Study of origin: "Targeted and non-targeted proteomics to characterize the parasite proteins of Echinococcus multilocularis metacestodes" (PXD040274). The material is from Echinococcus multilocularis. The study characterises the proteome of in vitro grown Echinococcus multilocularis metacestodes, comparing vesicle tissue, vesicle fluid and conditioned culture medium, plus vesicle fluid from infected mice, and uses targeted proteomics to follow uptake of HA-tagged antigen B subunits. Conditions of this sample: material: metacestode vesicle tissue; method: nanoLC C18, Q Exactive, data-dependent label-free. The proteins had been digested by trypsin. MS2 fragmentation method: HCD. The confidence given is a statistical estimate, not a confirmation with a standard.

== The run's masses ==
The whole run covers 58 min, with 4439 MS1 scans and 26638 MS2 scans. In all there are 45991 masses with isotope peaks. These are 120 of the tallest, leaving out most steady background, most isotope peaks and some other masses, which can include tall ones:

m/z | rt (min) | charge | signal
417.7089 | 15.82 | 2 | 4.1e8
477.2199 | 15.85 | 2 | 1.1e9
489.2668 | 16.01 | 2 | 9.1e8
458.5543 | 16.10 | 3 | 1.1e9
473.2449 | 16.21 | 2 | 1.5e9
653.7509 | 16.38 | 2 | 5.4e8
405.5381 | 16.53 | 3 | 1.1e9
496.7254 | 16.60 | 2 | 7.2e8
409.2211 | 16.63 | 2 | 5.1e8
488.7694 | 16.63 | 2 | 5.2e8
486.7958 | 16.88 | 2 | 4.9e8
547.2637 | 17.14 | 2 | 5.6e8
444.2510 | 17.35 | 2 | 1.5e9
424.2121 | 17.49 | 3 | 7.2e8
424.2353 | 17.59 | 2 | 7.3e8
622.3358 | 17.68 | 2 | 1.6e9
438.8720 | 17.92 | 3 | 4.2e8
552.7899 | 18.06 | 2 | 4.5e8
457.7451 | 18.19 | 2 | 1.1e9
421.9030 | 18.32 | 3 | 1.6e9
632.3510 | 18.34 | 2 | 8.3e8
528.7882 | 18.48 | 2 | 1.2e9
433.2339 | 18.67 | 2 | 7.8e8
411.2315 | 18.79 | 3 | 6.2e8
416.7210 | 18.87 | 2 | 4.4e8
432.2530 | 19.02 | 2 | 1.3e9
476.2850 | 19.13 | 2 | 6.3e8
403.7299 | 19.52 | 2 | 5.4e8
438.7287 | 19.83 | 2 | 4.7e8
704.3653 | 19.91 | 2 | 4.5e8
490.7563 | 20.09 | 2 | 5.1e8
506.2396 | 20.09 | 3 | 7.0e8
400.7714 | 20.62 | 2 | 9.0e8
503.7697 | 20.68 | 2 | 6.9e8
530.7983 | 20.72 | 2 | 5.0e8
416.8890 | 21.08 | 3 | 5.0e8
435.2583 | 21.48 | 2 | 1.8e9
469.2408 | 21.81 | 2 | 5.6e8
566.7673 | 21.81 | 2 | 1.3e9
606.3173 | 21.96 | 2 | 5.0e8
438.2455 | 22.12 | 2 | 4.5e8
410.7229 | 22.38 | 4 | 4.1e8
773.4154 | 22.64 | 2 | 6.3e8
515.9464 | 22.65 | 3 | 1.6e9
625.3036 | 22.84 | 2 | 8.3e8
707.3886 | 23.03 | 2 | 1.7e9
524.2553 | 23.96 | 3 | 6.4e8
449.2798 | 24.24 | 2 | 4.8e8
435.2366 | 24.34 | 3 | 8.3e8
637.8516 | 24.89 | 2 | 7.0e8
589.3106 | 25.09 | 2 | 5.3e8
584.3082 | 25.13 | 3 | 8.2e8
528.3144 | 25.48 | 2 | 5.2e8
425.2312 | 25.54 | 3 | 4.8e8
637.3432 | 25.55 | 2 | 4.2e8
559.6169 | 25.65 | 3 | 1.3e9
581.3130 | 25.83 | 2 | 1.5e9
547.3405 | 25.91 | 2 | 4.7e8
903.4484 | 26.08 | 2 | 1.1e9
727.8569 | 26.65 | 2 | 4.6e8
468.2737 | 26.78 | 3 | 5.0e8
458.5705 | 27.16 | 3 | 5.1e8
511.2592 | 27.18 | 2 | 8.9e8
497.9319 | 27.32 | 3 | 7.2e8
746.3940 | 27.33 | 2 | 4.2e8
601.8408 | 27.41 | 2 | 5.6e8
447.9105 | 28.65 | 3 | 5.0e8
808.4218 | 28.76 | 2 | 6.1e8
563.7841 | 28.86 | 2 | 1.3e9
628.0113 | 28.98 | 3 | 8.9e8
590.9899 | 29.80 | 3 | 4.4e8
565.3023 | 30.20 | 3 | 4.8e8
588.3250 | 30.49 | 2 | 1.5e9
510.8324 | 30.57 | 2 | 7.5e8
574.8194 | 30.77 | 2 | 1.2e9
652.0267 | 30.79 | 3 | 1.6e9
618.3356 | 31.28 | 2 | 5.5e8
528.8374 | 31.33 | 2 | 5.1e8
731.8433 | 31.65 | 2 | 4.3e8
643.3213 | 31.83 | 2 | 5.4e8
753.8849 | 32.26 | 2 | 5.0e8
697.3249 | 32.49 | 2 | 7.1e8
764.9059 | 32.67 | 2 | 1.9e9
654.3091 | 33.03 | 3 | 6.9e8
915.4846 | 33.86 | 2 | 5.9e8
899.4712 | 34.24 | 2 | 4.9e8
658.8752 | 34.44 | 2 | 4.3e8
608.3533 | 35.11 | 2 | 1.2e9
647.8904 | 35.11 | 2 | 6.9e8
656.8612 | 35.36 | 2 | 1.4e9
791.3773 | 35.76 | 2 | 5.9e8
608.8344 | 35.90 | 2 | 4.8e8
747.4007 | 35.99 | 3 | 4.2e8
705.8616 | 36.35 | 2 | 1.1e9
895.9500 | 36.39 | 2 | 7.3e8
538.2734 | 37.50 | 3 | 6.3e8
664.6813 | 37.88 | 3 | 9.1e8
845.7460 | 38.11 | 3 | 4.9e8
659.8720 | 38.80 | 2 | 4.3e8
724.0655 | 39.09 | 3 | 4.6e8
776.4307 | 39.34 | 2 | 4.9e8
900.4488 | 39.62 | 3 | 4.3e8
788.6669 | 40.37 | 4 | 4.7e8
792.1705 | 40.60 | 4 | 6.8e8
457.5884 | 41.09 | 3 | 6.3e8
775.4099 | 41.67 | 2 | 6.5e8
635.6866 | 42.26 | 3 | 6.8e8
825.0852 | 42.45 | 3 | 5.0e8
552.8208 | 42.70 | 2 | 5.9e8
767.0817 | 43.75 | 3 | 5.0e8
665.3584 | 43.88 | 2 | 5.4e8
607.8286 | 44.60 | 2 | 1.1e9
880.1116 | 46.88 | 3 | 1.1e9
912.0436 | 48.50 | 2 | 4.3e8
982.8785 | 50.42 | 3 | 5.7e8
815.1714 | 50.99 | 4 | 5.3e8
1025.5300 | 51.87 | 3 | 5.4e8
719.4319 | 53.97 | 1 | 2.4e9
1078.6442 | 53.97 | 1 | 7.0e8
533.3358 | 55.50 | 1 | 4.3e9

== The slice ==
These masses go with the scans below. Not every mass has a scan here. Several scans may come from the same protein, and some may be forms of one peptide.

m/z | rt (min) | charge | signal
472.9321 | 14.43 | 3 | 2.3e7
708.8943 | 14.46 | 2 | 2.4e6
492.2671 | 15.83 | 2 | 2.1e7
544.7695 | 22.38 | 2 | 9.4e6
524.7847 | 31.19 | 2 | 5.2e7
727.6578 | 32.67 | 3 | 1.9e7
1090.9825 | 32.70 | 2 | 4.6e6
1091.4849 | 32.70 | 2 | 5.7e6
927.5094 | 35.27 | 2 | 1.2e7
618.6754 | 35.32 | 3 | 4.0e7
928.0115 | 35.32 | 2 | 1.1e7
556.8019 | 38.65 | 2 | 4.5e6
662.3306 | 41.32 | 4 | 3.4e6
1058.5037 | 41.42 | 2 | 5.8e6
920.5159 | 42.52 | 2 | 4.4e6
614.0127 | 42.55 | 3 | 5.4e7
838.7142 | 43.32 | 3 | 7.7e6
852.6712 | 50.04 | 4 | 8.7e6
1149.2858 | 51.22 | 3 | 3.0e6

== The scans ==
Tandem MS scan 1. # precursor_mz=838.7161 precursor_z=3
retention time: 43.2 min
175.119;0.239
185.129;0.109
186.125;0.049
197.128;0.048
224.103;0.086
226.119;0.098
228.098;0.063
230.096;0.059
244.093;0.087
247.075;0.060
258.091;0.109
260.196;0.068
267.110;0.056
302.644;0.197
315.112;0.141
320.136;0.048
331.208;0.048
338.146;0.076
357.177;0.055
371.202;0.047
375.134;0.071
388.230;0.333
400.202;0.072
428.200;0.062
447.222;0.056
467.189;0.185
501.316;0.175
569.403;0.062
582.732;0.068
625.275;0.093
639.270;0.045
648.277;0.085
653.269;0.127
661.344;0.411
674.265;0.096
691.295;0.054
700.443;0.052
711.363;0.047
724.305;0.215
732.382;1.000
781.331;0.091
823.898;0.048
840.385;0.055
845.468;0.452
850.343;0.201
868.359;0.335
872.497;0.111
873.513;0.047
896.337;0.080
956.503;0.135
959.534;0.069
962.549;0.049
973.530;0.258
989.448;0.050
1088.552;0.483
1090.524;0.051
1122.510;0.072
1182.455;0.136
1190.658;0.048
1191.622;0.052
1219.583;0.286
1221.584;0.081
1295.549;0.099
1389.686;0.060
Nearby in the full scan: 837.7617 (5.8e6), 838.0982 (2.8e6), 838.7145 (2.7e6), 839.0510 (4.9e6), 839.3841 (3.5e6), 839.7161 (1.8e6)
Labelled peaks:
y7: 732.382
y10: 1088.552
y8: 845.468
y6: 661.344
b8: 868.359
y4: 388.230
y11: 1219.583
y9: 973.530
y1: 175.119
b6: 724.305
b8-H2O: 850.343
b4: 467.189
y5: 501.316
int(PC(+57.02)G): 315.112
b11: 1182.455
y9-NH3: 956.503
b5: 653.269
int(LA): 185.129
int(PC(+57.02)): 258.091
b12: 1295.549
int(PC(+57.02)GLMD): 674.265
a5: 625.275
b7: 781.331
int(DQ): 244.093
b12(2+): 648.277
b3: 338.146
int(MDQ): 375.134
b11-H2O(2+): 582.732
int(PC(+57.02)GL): 428.200
int(MD): 247.075
y13: 1389.686
int(PC(+57.02)-CO): 230.096
int(EH): 267.110
int(DQL): 357.177
b3-H2O: 320.136
y3: 331.208
y15(2+): 823.898
y4-NH3: 371.202
b12-H2O(2+): 639.270
Assignment: AEHEWAGSPC(+57.02)GLMDQLAC(+57.02)LGGVR, 0.99

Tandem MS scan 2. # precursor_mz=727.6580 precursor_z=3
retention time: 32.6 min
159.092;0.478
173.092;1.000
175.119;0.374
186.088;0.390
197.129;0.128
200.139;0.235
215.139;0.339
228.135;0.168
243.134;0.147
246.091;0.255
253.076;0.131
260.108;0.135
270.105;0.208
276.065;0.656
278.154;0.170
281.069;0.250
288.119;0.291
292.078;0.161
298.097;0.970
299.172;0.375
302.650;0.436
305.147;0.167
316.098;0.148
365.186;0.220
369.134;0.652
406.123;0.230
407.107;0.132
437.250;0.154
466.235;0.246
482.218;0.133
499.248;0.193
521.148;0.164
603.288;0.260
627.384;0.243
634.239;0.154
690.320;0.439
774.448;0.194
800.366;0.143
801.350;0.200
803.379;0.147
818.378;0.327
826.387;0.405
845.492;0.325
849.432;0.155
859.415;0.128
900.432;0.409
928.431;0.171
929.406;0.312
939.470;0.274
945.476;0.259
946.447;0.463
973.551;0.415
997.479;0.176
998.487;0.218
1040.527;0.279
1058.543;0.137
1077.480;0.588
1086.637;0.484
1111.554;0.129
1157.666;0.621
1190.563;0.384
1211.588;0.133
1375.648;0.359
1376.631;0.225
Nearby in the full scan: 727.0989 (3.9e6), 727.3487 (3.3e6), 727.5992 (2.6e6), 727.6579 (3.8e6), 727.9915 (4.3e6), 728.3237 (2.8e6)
Labelled peaks:
b2: 173.092
y9: 1077.480
y8: 946.447
y6: 690.320
y10: 1190.563
int(LGQ): 299.172
y12: 1375.648
y7: 818.378
y8-NH3: 929.406
b3: 288.119
y5: 603.288
y4: 466.235
int(C(+57.02)MN): 406.123
y3: 365.186
b3-H2O: 270.105
y7-NH3: 801.350
y8-H2O: 928.431
y2: 278.154
int(DC(+57.02)MN): 521.148
y7-H2O: 800.366
int(DC(+57.02)M): 407.107
Assignment: TADC(+57.02)MNLGQLMQQSHTSMK, 0.99

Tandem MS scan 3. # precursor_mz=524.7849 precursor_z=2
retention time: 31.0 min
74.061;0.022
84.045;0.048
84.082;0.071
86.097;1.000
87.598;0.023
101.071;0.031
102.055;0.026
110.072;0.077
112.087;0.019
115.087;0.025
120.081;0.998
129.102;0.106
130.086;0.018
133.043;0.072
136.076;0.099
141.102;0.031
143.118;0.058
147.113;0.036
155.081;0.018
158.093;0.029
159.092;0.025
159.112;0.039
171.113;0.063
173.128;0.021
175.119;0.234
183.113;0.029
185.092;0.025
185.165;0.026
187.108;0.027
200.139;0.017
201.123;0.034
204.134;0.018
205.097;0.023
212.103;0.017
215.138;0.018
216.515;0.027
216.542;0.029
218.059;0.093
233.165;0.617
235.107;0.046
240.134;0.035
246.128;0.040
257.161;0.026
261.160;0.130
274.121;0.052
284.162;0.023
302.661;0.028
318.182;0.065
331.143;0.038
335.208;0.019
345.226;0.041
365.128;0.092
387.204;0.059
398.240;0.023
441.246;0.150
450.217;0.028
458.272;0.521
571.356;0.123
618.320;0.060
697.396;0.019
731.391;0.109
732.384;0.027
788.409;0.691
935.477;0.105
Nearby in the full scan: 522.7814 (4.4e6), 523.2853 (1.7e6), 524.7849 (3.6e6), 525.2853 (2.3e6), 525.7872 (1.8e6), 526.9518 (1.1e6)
Labelled peaks:
Imm-L/I: 86.097
Imm-F: 120.081
y7: 788.409
a2: 233.165
y4: 458.272
y1: 175.119
y4-NH3: 441.246
b2: 261.160
y5: 571.356
y6: 731.391
y8: 935.477
int(GC(+57.02)): 218.059
int(FGC(+57.02)): 365.128
Imm-C(cam): 133.043
b3: 318.182
int(C(+57.02)I): 274.121
int(C(+57.02)I-CO): 246.128
int(SV-CO): 159.112
int(GC(+57.02)I): 331.143
y1-NH3: 158.093
int(SV): 187.108
y2-NH3: 257.161
int(PS): 185.092
int(FG): 205.097
int(PSV): 284.162
Imm-R-NH3: 112.087
Assignment: LFGC(+57.02)IPSVR, 0.99

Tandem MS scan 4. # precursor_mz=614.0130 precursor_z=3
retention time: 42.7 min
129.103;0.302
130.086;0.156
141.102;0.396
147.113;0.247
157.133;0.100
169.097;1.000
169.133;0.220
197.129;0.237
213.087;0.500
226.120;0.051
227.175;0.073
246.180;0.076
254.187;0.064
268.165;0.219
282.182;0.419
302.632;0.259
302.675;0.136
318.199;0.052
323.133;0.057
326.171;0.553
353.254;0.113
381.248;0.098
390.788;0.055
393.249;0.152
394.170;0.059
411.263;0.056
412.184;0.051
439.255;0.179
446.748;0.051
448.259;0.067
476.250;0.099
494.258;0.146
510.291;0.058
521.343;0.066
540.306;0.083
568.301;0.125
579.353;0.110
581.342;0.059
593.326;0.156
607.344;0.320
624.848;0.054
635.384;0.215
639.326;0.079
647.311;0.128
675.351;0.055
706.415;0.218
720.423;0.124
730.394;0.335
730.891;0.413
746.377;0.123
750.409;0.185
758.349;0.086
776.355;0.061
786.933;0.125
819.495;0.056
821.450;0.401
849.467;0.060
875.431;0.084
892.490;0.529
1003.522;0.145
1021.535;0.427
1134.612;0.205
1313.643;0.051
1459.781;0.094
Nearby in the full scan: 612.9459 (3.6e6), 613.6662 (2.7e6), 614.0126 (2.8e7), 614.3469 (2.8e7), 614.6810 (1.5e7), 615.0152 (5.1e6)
Labelled peaks:
int(PA): 169.097
int(LPD): 326.171
y8: 892.490
int(PD): 213.087
y9: 1021.535
int(PAL): 282.182
y13(2+) M+1: 730.891
y7: 821.450
int(PA-CO): 141.102
y13(2+): 730.394
int(PALPDL): 607.344
y1-H2O: 129.103
y1: 147.113
b2: 197.129
a2: 169.133
b3: 268.165
b7: 706.415
y5: 635.384
y10: 1134.612
y6: 750.409
int(LPDL): 439.255
y1-NH3: 130.086
b6: 593.326
y3: 393.249
int(PALPD): 494.258
y9-H2O: 1003.522
y14(2+): 786.933
int(PDLLE): 568.301
a4: 353.254
b4: 381.248
y13: 1459.781
y2: 246.180
int(LL): 227.175
y4: 521.343
b8: 819.495
y5(2+): 318.199
y8(2+): 446.748
Assignment: VPALPDLLEAADNKFVK, 0.99

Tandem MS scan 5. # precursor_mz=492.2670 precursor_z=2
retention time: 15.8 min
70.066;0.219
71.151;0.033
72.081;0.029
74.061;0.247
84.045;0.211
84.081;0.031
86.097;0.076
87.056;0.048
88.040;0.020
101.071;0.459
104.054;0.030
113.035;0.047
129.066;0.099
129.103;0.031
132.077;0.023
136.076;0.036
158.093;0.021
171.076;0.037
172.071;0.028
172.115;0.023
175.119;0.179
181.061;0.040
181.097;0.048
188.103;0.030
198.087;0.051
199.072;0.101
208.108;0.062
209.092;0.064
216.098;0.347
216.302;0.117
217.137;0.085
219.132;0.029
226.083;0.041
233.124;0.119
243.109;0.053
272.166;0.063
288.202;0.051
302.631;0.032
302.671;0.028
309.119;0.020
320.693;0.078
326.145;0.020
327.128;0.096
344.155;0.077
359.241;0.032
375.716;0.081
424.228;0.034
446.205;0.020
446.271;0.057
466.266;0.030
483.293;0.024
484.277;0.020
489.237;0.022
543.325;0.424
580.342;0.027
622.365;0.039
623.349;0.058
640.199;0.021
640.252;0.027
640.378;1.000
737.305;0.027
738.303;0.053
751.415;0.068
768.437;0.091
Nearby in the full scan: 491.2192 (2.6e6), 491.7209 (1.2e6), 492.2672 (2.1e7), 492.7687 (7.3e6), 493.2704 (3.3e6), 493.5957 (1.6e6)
Labelled peaks:
y6: 640.378
Imm-Q: 101.071
y5: 543.325
b2: 216.098
a1: 74.061
Imm-P: 70.066
Imm-Q-NH3: 84.045
y1: 175.119
b2-NH3: 199.072
b3-NH3: 327.128
y7: 768.437
y7-H2O(2+): 375.716
y6(2+): 320.693
b3: 344.155
Imm-L/I: 86.097
y7-NH3: 751.415
y5(2+): 272.166
y6-NH3: 623.349
y4: 446.271
int(NQ): 243.109
b2-H2O: 198.087
y2: 288.202
Imm-N: 87.056
y6-H2O: 622.365
y3: 359.241
a2: 188.103
int(PPSAI): 466.266
y1-NH3: 158.093
b3-H2O: 326.145
Assignment: TNQPPSAIR, 0.99

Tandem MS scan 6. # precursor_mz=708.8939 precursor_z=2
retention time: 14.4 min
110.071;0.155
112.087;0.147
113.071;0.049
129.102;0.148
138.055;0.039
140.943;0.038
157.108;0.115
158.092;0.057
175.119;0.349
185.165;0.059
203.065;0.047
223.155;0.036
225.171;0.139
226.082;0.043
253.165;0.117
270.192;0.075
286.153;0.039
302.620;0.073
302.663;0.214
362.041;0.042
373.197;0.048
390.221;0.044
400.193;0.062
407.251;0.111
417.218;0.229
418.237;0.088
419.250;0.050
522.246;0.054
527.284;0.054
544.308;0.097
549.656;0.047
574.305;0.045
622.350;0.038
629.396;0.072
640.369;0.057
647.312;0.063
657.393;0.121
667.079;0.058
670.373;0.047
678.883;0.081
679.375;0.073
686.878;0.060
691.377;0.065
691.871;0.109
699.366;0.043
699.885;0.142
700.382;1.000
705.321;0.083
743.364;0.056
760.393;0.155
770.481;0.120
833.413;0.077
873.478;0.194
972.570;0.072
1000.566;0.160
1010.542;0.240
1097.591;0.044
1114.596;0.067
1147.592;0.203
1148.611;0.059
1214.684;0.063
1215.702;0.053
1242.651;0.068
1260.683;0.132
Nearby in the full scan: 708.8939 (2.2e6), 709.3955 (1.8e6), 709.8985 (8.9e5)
Labelled peaks:
precursor-NH3(2+): 700.382
y1: 175.119
y8: 1010.542
y3: 417.218
y9: 1147.592
y7: 873.478
b8: 1000.566
Imm-H: 110.071
y6: 760.393
Imm-R-NH3: 112.087
precursor-H2O(2+): 699.885
y10: 1260.683
b5: 657.393
b6: 770.481
b2-NH3: 253.165
y1-H2O: 157.108
b3: 407.251
b4: 544.308
b2: 270.192
a5: 629.396
a8: 972.570
b10: 1242.651
b9: 1114.596
y5: 647.312
y3-NH3: 400.193
b5-NH3: 640.369
y1-NH3: 158.092
y6-NH3: 743.364
b4-NH3: 527.284
y9(2+): 574.305
b9-NH3: 1097.591
b3-NH3: 390.221
y2-NH3: 286.153
Assignment: RLHHILTENQR, 0.99

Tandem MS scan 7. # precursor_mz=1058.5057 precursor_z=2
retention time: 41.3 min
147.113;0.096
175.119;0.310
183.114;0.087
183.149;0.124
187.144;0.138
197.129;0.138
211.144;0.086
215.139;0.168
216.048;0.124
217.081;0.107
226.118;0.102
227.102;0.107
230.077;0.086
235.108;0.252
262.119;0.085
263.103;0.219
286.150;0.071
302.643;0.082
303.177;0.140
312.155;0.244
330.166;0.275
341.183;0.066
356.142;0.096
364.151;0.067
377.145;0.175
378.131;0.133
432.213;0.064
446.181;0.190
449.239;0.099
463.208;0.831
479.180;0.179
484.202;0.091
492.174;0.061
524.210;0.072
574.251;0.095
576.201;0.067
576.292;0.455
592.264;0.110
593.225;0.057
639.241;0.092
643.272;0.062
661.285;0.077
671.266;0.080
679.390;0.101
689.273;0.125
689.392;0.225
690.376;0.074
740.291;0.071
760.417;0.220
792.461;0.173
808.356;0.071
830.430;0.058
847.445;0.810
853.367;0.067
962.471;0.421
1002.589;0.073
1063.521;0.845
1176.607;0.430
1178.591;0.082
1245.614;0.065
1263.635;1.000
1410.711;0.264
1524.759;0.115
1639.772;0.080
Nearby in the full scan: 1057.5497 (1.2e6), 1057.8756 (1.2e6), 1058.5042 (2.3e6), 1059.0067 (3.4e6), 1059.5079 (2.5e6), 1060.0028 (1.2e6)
Labelled peaks:
y11: 1263.635
y9: 1063.521
y3: 463.208
y7: 847.445
y4: 576.292
y10: 1176.607
y8: 962.471
y1: 175.119
b3: 330.166
y12: 1410.711
int(FS): 235.108
b3-H2O: 312.155
y6: 760.417
int(DF): 263.103
y3-NH3: 446.181
int(TDFD): 479.180
int(FDN): 377.145
b2: 215.139
y2: 303.177
b2-H2O: 197.129
a2: 187.144
int(DFD): 378.131
b6-NH3: 689.273
y13: 1524.759
b5: 592.264
int(TD): 217.081
int(FSLT): 449.239
b5-H2O: 574.251
int(DN): 230.077
int(NF): 262.119
y14: 1639.772
int(FDNF): 524.210
y2-NH3: 286.150
int(TDF): 364.151
b7: 853.367
y11-H2O: 1245.614
int(DFDN): 492.174
Assignment: LTDFDNFSLTDSALIC(+57.02)QR, 0.99

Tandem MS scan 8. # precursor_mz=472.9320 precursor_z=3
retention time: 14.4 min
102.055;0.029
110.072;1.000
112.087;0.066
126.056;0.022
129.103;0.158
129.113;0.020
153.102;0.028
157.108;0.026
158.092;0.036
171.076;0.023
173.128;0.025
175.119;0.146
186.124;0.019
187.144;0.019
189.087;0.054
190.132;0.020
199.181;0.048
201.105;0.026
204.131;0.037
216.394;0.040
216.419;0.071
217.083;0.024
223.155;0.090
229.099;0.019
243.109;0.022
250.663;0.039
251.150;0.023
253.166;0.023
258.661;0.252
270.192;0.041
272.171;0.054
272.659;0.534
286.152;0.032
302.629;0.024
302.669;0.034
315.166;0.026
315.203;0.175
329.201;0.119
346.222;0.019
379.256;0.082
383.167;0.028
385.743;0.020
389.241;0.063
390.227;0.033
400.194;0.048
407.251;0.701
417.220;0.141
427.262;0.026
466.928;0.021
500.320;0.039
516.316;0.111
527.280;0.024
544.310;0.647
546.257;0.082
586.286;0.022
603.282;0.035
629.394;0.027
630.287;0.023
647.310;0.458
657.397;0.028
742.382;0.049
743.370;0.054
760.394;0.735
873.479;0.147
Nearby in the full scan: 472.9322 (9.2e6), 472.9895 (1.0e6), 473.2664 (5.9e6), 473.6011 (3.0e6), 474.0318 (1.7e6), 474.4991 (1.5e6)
Same neutral mass as scan 6, in a different charge state and at about the same time. The peaks in common include that scan's b3, b4, b5, y1, y3, y5, y6 and y7.
Labelled peaks:
Imm-H: 110.072
y6: 760.394
b3: 407.251
b4: 544.310
b4(2+): 272.659
y5: 647.310
y7: 873.479
y1: 175.119
y3: 417.220
b5(2+): 329.201
a4: 516.316
int(LH-CO): 223.155
a3: 379.256
y4: 546.257
Imm-R-NH3: 112.087
b3-H2O: 389.241
y6-NH3: 743.370
y6-H2O: 742.382
y3-NH3: 400.194
b2: 270.192
b3(2+): 204.131
y1-NH3: 158.092
b3-NH3: 390.227
y2-NH3: 286.152
Imm-E: 102.055
b5: 657.397
b7-H2O(2+): 427.262
y1-H2O: 157.108
b4-NH3: 527.280
b2-NH3: 253.166
int(LH): 251.150
y5-NH3: 630.287
int(NQ): 243.109
precursor-H2O(3+): 466.928
a1: 129.113
b6(2+): 385.743
Assignment: RLHHILTENQR, 0.99

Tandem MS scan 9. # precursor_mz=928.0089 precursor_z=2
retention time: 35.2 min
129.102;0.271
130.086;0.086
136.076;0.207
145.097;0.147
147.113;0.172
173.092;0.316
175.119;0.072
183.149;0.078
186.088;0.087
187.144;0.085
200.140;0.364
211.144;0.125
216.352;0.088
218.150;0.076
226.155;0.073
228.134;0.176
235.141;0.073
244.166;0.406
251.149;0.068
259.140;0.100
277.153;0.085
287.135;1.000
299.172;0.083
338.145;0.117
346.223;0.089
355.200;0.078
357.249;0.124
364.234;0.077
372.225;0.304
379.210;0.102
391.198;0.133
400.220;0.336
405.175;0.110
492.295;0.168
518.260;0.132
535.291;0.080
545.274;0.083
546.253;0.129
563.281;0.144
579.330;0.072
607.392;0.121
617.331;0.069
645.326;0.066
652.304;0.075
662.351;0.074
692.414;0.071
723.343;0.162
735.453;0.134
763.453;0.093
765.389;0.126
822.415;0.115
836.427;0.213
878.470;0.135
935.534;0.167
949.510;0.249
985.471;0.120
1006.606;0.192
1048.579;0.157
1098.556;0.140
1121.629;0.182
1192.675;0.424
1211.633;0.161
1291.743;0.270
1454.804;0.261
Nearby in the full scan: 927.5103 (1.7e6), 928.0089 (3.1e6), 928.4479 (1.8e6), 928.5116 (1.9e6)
Labelled peaks:
b3: 287.135
y12: 1192.675
y2: 244.166
int(NI-CO): 200.140
b4: 400.220
b2: 173.092
a4: 372.225
y1-H2O: 129.102
y13: 1291.743
y14: 1454.804
Imm-Y: 136.076
y10: 1006.606
y11: 1121.629
int(NI): 228.134
y1: 147.113
a2: 145.097
b5: 563.281
y7: 735.453
int(NIY): 391.198
b5-NH3: 546.253
int(LP): 211.144
y3: 357.249
y5: 607.392
int(LGAH): 379.210
a3: 259.140
int(AN): 186.088
y1-NH3: 130.086
int(IY): 277.153
int(ANI): 299.172
b5-H2O: 545.274
a5: 535.291
int(LP-CO): 183.149
int(HIL): 364.234
b6: 662.351
y2-H2O: 226.155
int(HI): 251.149
b6-NH3: 645.326
Assignment: TANIYVADASLGAHILPK with an M+1 precursor, 0.99

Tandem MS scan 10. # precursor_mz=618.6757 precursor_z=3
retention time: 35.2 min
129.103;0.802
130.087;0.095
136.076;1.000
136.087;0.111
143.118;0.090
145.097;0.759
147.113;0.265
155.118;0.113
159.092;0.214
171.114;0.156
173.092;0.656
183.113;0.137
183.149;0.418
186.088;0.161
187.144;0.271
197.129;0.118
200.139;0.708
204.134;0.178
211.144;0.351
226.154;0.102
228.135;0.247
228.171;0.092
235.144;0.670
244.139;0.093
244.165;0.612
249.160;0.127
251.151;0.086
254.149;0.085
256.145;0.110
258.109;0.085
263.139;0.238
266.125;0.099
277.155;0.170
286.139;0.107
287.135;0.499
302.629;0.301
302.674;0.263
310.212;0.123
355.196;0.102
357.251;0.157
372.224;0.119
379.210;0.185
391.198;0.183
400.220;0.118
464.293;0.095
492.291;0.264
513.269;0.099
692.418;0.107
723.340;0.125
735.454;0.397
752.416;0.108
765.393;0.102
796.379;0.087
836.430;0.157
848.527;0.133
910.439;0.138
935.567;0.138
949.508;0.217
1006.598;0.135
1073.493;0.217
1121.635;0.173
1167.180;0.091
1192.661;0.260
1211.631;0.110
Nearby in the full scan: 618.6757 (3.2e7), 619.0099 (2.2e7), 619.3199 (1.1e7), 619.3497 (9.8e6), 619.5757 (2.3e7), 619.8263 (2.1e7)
Labelled peaks:
Imm-Y: 136.076
y1-H2O: 129.103
a2: 145.097
b2: 173.092
y2: 244.165
b3: 287.135
y7: 735.454
y1: 147.113
y12: 1192.661
int(LGAH): 379.210
int(NIY): 391.198
y11: 1121.635
y3: 357.251
y9: 935.567
y10: 1006.598
y8: 848.527
a4: 372.224
b4: 400.220
int(VAD): 286.139
y2-H2O: 226.154
int(GAH): 266.125
y1-NH3: 130.087
int(ADA): 258.109
Assignment: TANIYVADASLGAHILPK, 0.99

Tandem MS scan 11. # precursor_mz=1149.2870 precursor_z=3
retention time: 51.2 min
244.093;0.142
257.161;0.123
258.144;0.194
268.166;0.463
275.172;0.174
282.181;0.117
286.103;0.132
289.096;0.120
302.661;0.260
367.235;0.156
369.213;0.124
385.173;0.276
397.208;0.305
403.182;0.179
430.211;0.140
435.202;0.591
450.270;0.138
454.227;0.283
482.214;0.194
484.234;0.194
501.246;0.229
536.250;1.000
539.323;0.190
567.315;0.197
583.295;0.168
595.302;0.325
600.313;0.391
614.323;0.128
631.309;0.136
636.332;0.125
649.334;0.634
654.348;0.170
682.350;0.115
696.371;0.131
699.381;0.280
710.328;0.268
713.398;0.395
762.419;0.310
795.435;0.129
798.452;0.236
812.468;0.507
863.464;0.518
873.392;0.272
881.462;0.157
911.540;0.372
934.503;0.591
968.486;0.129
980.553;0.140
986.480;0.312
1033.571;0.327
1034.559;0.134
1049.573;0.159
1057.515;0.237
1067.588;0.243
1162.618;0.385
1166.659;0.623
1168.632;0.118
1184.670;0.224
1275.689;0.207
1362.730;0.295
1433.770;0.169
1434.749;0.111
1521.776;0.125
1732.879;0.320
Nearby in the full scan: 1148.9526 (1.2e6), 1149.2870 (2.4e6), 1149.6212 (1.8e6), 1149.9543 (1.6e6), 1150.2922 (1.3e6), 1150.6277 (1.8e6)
Labelled peaks:
y4: 536.250
y5: 649.334
b12-H2O: 1166.659
y3: 435.202
y8: 934.503
y7: 863.464
b8: 812.468
int(PIG): 268.166
b7: 713.398
int(PAFNAV): 600.313
y10: 1162.618
b9: 911.540
y9: 1033.571
y6: 762.419
int(PIGE): 397.208
y12: 1362.730
int(PIGEG): 454.227
b11-H2O: 1067.588
int(PAFNA): 501.246
b12: 1184.670
y11: 1275.689
int(PIGEGL): 567.315
y2-NH3: 258.144
y2: 275.172
y13: 1433.770
int(VPIG): 367.235
int(GEG): 244.093
int(PAFN): 430.211
b10-H2O: 980.553
b7-NH3: 696.371
b8-NH3: 795.435
y2-H2O: 257.161
int(C(+57.02)Q): 289.096
b3: 282.181
Assignment: LPAFNAVVVSSVPIGEGLSSSASLEVATLLTC(+57.02)QK with an M+1 precursor, 0.99

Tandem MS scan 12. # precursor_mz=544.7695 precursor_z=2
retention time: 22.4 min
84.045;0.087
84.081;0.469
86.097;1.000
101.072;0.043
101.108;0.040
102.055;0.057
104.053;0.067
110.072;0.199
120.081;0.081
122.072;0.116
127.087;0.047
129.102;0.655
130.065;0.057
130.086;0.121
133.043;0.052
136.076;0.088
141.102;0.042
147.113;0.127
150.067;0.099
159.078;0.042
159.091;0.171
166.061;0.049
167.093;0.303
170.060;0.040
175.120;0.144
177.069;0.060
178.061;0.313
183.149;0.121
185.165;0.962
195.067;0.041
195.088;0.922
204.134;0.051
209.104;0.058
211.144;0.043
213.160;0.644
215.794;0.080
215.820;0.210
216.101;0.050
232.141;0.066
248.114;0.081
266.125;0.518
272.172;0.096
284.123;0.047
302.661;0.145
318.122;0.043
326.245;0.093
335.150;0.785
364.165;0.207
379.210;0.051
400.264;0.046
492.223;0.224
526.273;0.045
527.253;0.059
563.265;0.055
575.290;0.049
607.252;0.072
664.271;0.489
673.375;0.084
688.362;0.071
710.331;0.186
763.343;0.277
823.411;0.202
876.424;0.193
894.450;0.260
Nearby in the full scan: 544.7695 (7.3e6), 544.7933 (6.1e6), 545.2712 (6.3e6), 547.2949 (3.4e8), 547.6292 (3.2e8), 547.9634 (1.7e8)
Labelled peaks:
Imm-L/I: 86.097
b2: 195.088
y2: 335.150
b3: 266.125
a2: 167.093
y7: 894.450
y6: 823.411
Imm-H: 110.072
y5: 710.331
y1: 175.120
Imm-F: 120.081
b3-H2O: 248.114
int(HA): 209.104
y4: 563.265
Imm-C(cam): 133.043
b4: 379.210
b5: 526.273
y2-NH3: 318.122
Assignment: GHALFIDC(+57.02)R, 0.99

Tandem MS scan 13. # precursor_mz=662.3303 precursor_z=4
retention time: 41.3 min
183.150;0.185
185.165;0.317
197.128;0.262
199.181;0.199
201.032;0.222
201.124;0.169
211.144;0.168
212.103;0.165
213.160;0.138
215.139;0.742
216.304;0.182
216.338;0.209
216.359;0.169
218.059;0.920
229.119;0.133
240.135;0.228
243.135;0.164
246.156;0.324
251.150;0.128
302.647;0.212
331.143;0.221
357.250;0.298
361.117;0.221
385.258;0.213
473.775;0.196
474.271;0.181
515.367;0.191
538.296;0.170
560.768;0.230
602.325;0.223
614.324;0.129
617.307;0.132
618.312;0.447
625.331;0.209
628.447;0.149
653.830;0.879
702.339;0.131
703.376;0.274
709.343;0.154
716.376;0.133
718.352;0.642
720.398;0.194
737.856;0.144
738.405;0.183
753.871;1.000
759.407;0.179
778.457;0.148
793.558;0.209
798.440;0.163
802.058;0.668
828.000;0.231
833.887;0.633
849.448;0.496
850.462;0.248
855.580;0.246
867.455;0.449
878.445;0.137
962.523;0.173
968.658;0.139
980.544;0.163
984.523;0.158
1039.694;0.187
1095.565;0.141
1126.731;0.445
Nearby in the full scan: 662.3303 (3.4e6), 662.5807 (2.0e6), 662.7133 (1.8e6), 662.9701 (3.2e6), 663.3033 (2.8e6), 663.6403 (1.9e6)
Labelled peaks:
y14(2+): 753.871
y12(2+): 653.830
a2: 215.139
y21(3+): 802.058
y13(2+): 718.352
y15(2+): 833.887
b7-H2O: 849.448
b7: 867.455
y11(2+): 618.312
b4-NH3(2+): 240.135
int(C(+57.02)AE): 361.117
int(PRLEE): 625.331
y9(2+): 473.775
b6-H2O: 720.398
int(LP-CO): 183.150
y7-NH3: 759.407
b8-H2O: 962.523
y10(2+): 538.296
int(SL): 201.124
int(LP): 211.144
b2: 243.135
b8: 980.544
y13-H2O(2+): 709.343
Assignment: ELPRLEELC(+57.02)AEAC(+57.02)EAVSLTSGRR, 0.90

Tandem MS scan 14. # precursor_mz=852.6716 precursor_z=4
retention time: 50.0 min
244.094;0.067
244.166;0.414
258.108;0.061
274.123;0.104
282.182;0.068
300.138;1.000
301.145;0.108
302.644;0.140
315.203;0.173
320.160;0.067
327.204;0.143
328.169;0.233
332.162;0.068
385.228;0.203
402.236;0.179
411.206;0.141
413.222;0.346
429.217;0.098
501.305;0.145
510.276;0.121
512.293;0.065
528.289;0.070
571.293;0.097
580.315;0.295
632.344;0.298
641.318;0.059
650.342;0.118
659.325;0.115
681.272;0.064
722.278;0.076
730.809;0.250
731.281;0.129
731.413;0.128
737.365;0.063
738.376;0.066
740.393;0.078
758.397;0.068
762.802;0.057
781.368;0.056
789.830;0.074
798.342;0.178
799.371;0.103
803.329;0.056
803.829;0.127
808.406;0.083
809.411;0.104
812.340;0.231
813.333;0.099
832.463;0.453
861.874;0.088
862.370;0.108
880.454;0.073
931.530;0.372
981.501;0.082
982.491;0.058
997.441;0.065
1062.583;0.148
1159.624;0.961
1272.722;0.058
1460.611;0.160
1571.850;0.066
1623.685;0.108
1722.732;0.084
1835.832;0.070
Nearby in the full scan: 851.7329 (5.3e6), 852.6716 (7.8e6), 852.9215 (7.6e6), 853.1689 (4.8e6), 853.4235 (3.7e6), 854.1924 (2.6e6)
Labelled peaks:
int(PMA): 300.138
y11: 1159.624
y8: 832.463
y2: 244.166
y9: 931.530
int(LPMA): 413.222
y6: 632.344
y11(2+): 580.315
b13(2+): 730.809
int(PMV): 328.169
b14(2+): 812.340
y4: 402.236
y3: 315.203
b13: 1460.611
y5: 501.305
b3: 327.204
y7: 731.413
b14-NH3(2+): 803.829
int(PMALP): 510.276
int(PMVTVM): 659.325
b15(2+) M+1: 862.370
b14: 1623.685
int(PMVT): 429.217
b15(2+): 861.874
b15: 1722.732
b16: 1835.832
int(PMVTV): 528.289
int(MVT): 332.162
int(ALP): 282.182
int(GYV): 320.160
int(NE): 244.094
y15: 1571.850
b9: 997.441
int(PMALPM): 641.318
b14-H2O(2+): 803.329
b7: 781.368
Assignment: VNLMGEHTDYNEGYVLPMALPMVTVMVSAPK with an M+1 precursor, 0.99

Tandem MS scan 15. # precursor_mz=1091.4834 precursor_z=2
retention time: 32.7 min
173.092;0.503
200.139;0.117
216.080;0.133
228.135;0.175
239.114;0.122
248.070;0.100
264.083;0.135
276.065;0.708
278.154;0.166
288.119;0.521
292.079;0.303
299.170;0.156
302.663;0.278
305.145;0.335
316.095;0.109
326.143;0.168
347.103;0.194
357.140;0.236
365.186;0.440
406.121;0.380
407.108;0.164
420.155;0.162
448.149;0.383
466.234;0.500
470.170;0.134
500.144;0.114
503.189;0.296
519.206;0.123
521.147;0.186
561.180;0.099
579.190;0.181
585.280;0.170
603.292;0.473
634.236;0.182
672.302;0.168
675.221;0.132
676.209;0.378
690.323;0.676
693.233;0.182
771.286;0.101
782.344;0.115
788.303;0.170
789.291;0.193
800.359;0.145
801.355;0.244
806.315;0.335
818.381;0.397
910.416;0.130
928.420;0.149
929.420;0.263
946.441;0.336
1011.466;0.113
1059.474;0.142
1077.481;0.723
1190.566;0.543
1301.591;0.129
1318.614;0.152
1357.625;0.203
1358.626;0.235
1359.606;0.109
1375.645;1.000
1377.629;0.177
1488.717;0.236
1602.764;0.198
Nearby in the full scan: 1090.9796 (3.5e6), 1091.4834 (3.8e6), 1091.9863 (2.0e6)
Labelled peaks:
y12: 1375.645
y9: 1077.481
int(DC(+57.02)): 276.065
y6: 690.323
y10: 1190.566
b3: 288.119
b2: 173.092
y4: 466.234
y5: 603.292
y3: 365.186
y7: 818.381
b4: 448.149
int(C(+57.02)MN): 406.121
b6-NH3: 676.209
y8: 946.441
b7: 806.315
int(C(+57.02)M): 292.079
y8-NH3: 929.420
y7-NH3: 801.355
y13: 1488.717
y12-NH3: 1358.626
y12-H2O: 1357.625
y14: 1602.764
int(ADC(+57.02)): 347.103
b7-NH3: 789.291
int(DC(+57.02)MN): 521.147
b6: 693.233
b5: 579.190
int(NL): 228.135
b7-H2O: 788.303
y5-H2O: 585.280
int(SHT): 326.143
y2: 278.154
int(DC(+57.02)M): 407.108
a4: 420.155
int(LGQ): 299.170
y11: 1318.614
y9-H2O: 1059.474
int(C(+57.02)M-CO): 264.083
b6-H2O: 675.221
y11-NH3: 1301.591
int(C(+57.02)MNL): 519.206
int(HT): 239.114
int(NL-CO): 200.139
int(DC(+57.02)-CO): 248.070
b5-H2O: 561.180
Assignment: TADC(+57.02)MNLGQLMQQSHTSMK with an M+1 precursor, 0.99

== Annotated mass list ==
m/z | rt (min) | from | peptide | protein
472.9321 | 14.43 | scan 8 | RLHHILTENQR | Galactokinase (A0A068YNQ2)
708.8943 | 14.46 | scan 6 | RLHHILTENQR | Galactokinase (A0A068YNQ2)
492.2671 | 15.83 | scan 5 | TNQPPSAIR | Galactokinase (A0A068YNQ2)
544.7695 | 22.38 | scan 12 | GHALFIDC(+57.02)R | Galactokinase (A0A068YNQ2)
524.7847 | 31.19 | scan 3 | LFGC(+57.02)IPSVR | Galactokinase (A0A068YNQ2)
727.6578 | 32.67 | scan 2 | TADC(+57.02)MNLGQLMQQSHTSMK | Galactokinase (A0A068YNQ2)
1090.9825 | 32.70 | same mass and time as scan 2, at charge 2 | TADC(+57.02)MNLGQLMQQSHTSMK | Galactokinase (A0A068YNQ2)
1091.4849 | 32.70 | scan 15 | TADC(+57.02)MNLGQLMQQSHTSMK with an M+1 precursor | Galactokinase (A0A068YNQ2)
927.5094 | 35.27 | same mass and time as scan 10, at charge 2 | TANIYVADASLGAHILPK | Galactokinase (A0A068YNQ2)
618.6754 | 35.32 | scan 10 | TANIYVADASLGAHILPK | Galactokinase (A0A068YNQ2)
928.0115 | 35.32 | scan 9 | TANIYVADASLGAHILPK with an M+1 precursor | Galactokinase (A0A068YNQ2)
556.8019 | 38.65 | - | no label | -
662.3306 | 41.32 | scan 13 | ELPRLEELC(+57.02)AEAC(+57.02)EAVSLTSGRR | Galactokinase (A0A068YNQ2)
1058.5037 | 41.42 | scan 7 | LTDFDNFSLTDSALIC(+57.02)QR | Galactokinase (A0A068YNQ2)
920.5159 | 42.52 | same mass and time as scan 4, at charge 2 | VPALPDLLEAADNKFVK | Galactokinase (A0A068YNQ2)
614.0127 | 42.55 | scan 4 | VPALPDLLEAADNKFVK | Galactokinase (A0A068YNQ2)
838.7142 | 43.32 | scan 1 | AEHEWAGSPC(+57.02)GLMDQLAC(+57.02)LGGVR | Galactokinase (A0A068YNQ2)
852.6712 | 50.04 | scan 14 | VNLMGEHTDYNEGYVLPMALPMVTVMVSAPK with an M+1 precursor | Galactokinase (A0A068YNQ2)
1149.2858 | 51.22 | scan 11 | LPAFNAVVVSSVPIGEGLSSSASLEVATLLTC(+57.02)QK with an M+1 precursor | Galactokinase (A0A068YNQ2)

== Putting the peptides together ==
- Scans 1, 2, 3, 4, 5, 6, 7, 8, 9, 10, 11, 12, 13, 14 and 15: 12 peptides of Galactokinase (EmuJ_001142200, A0A068YNQ2). These scans cover residues 6-31, 38-68, 129-212, 270-302, 312-330, 390-407 and 412-420 of its 422 residues.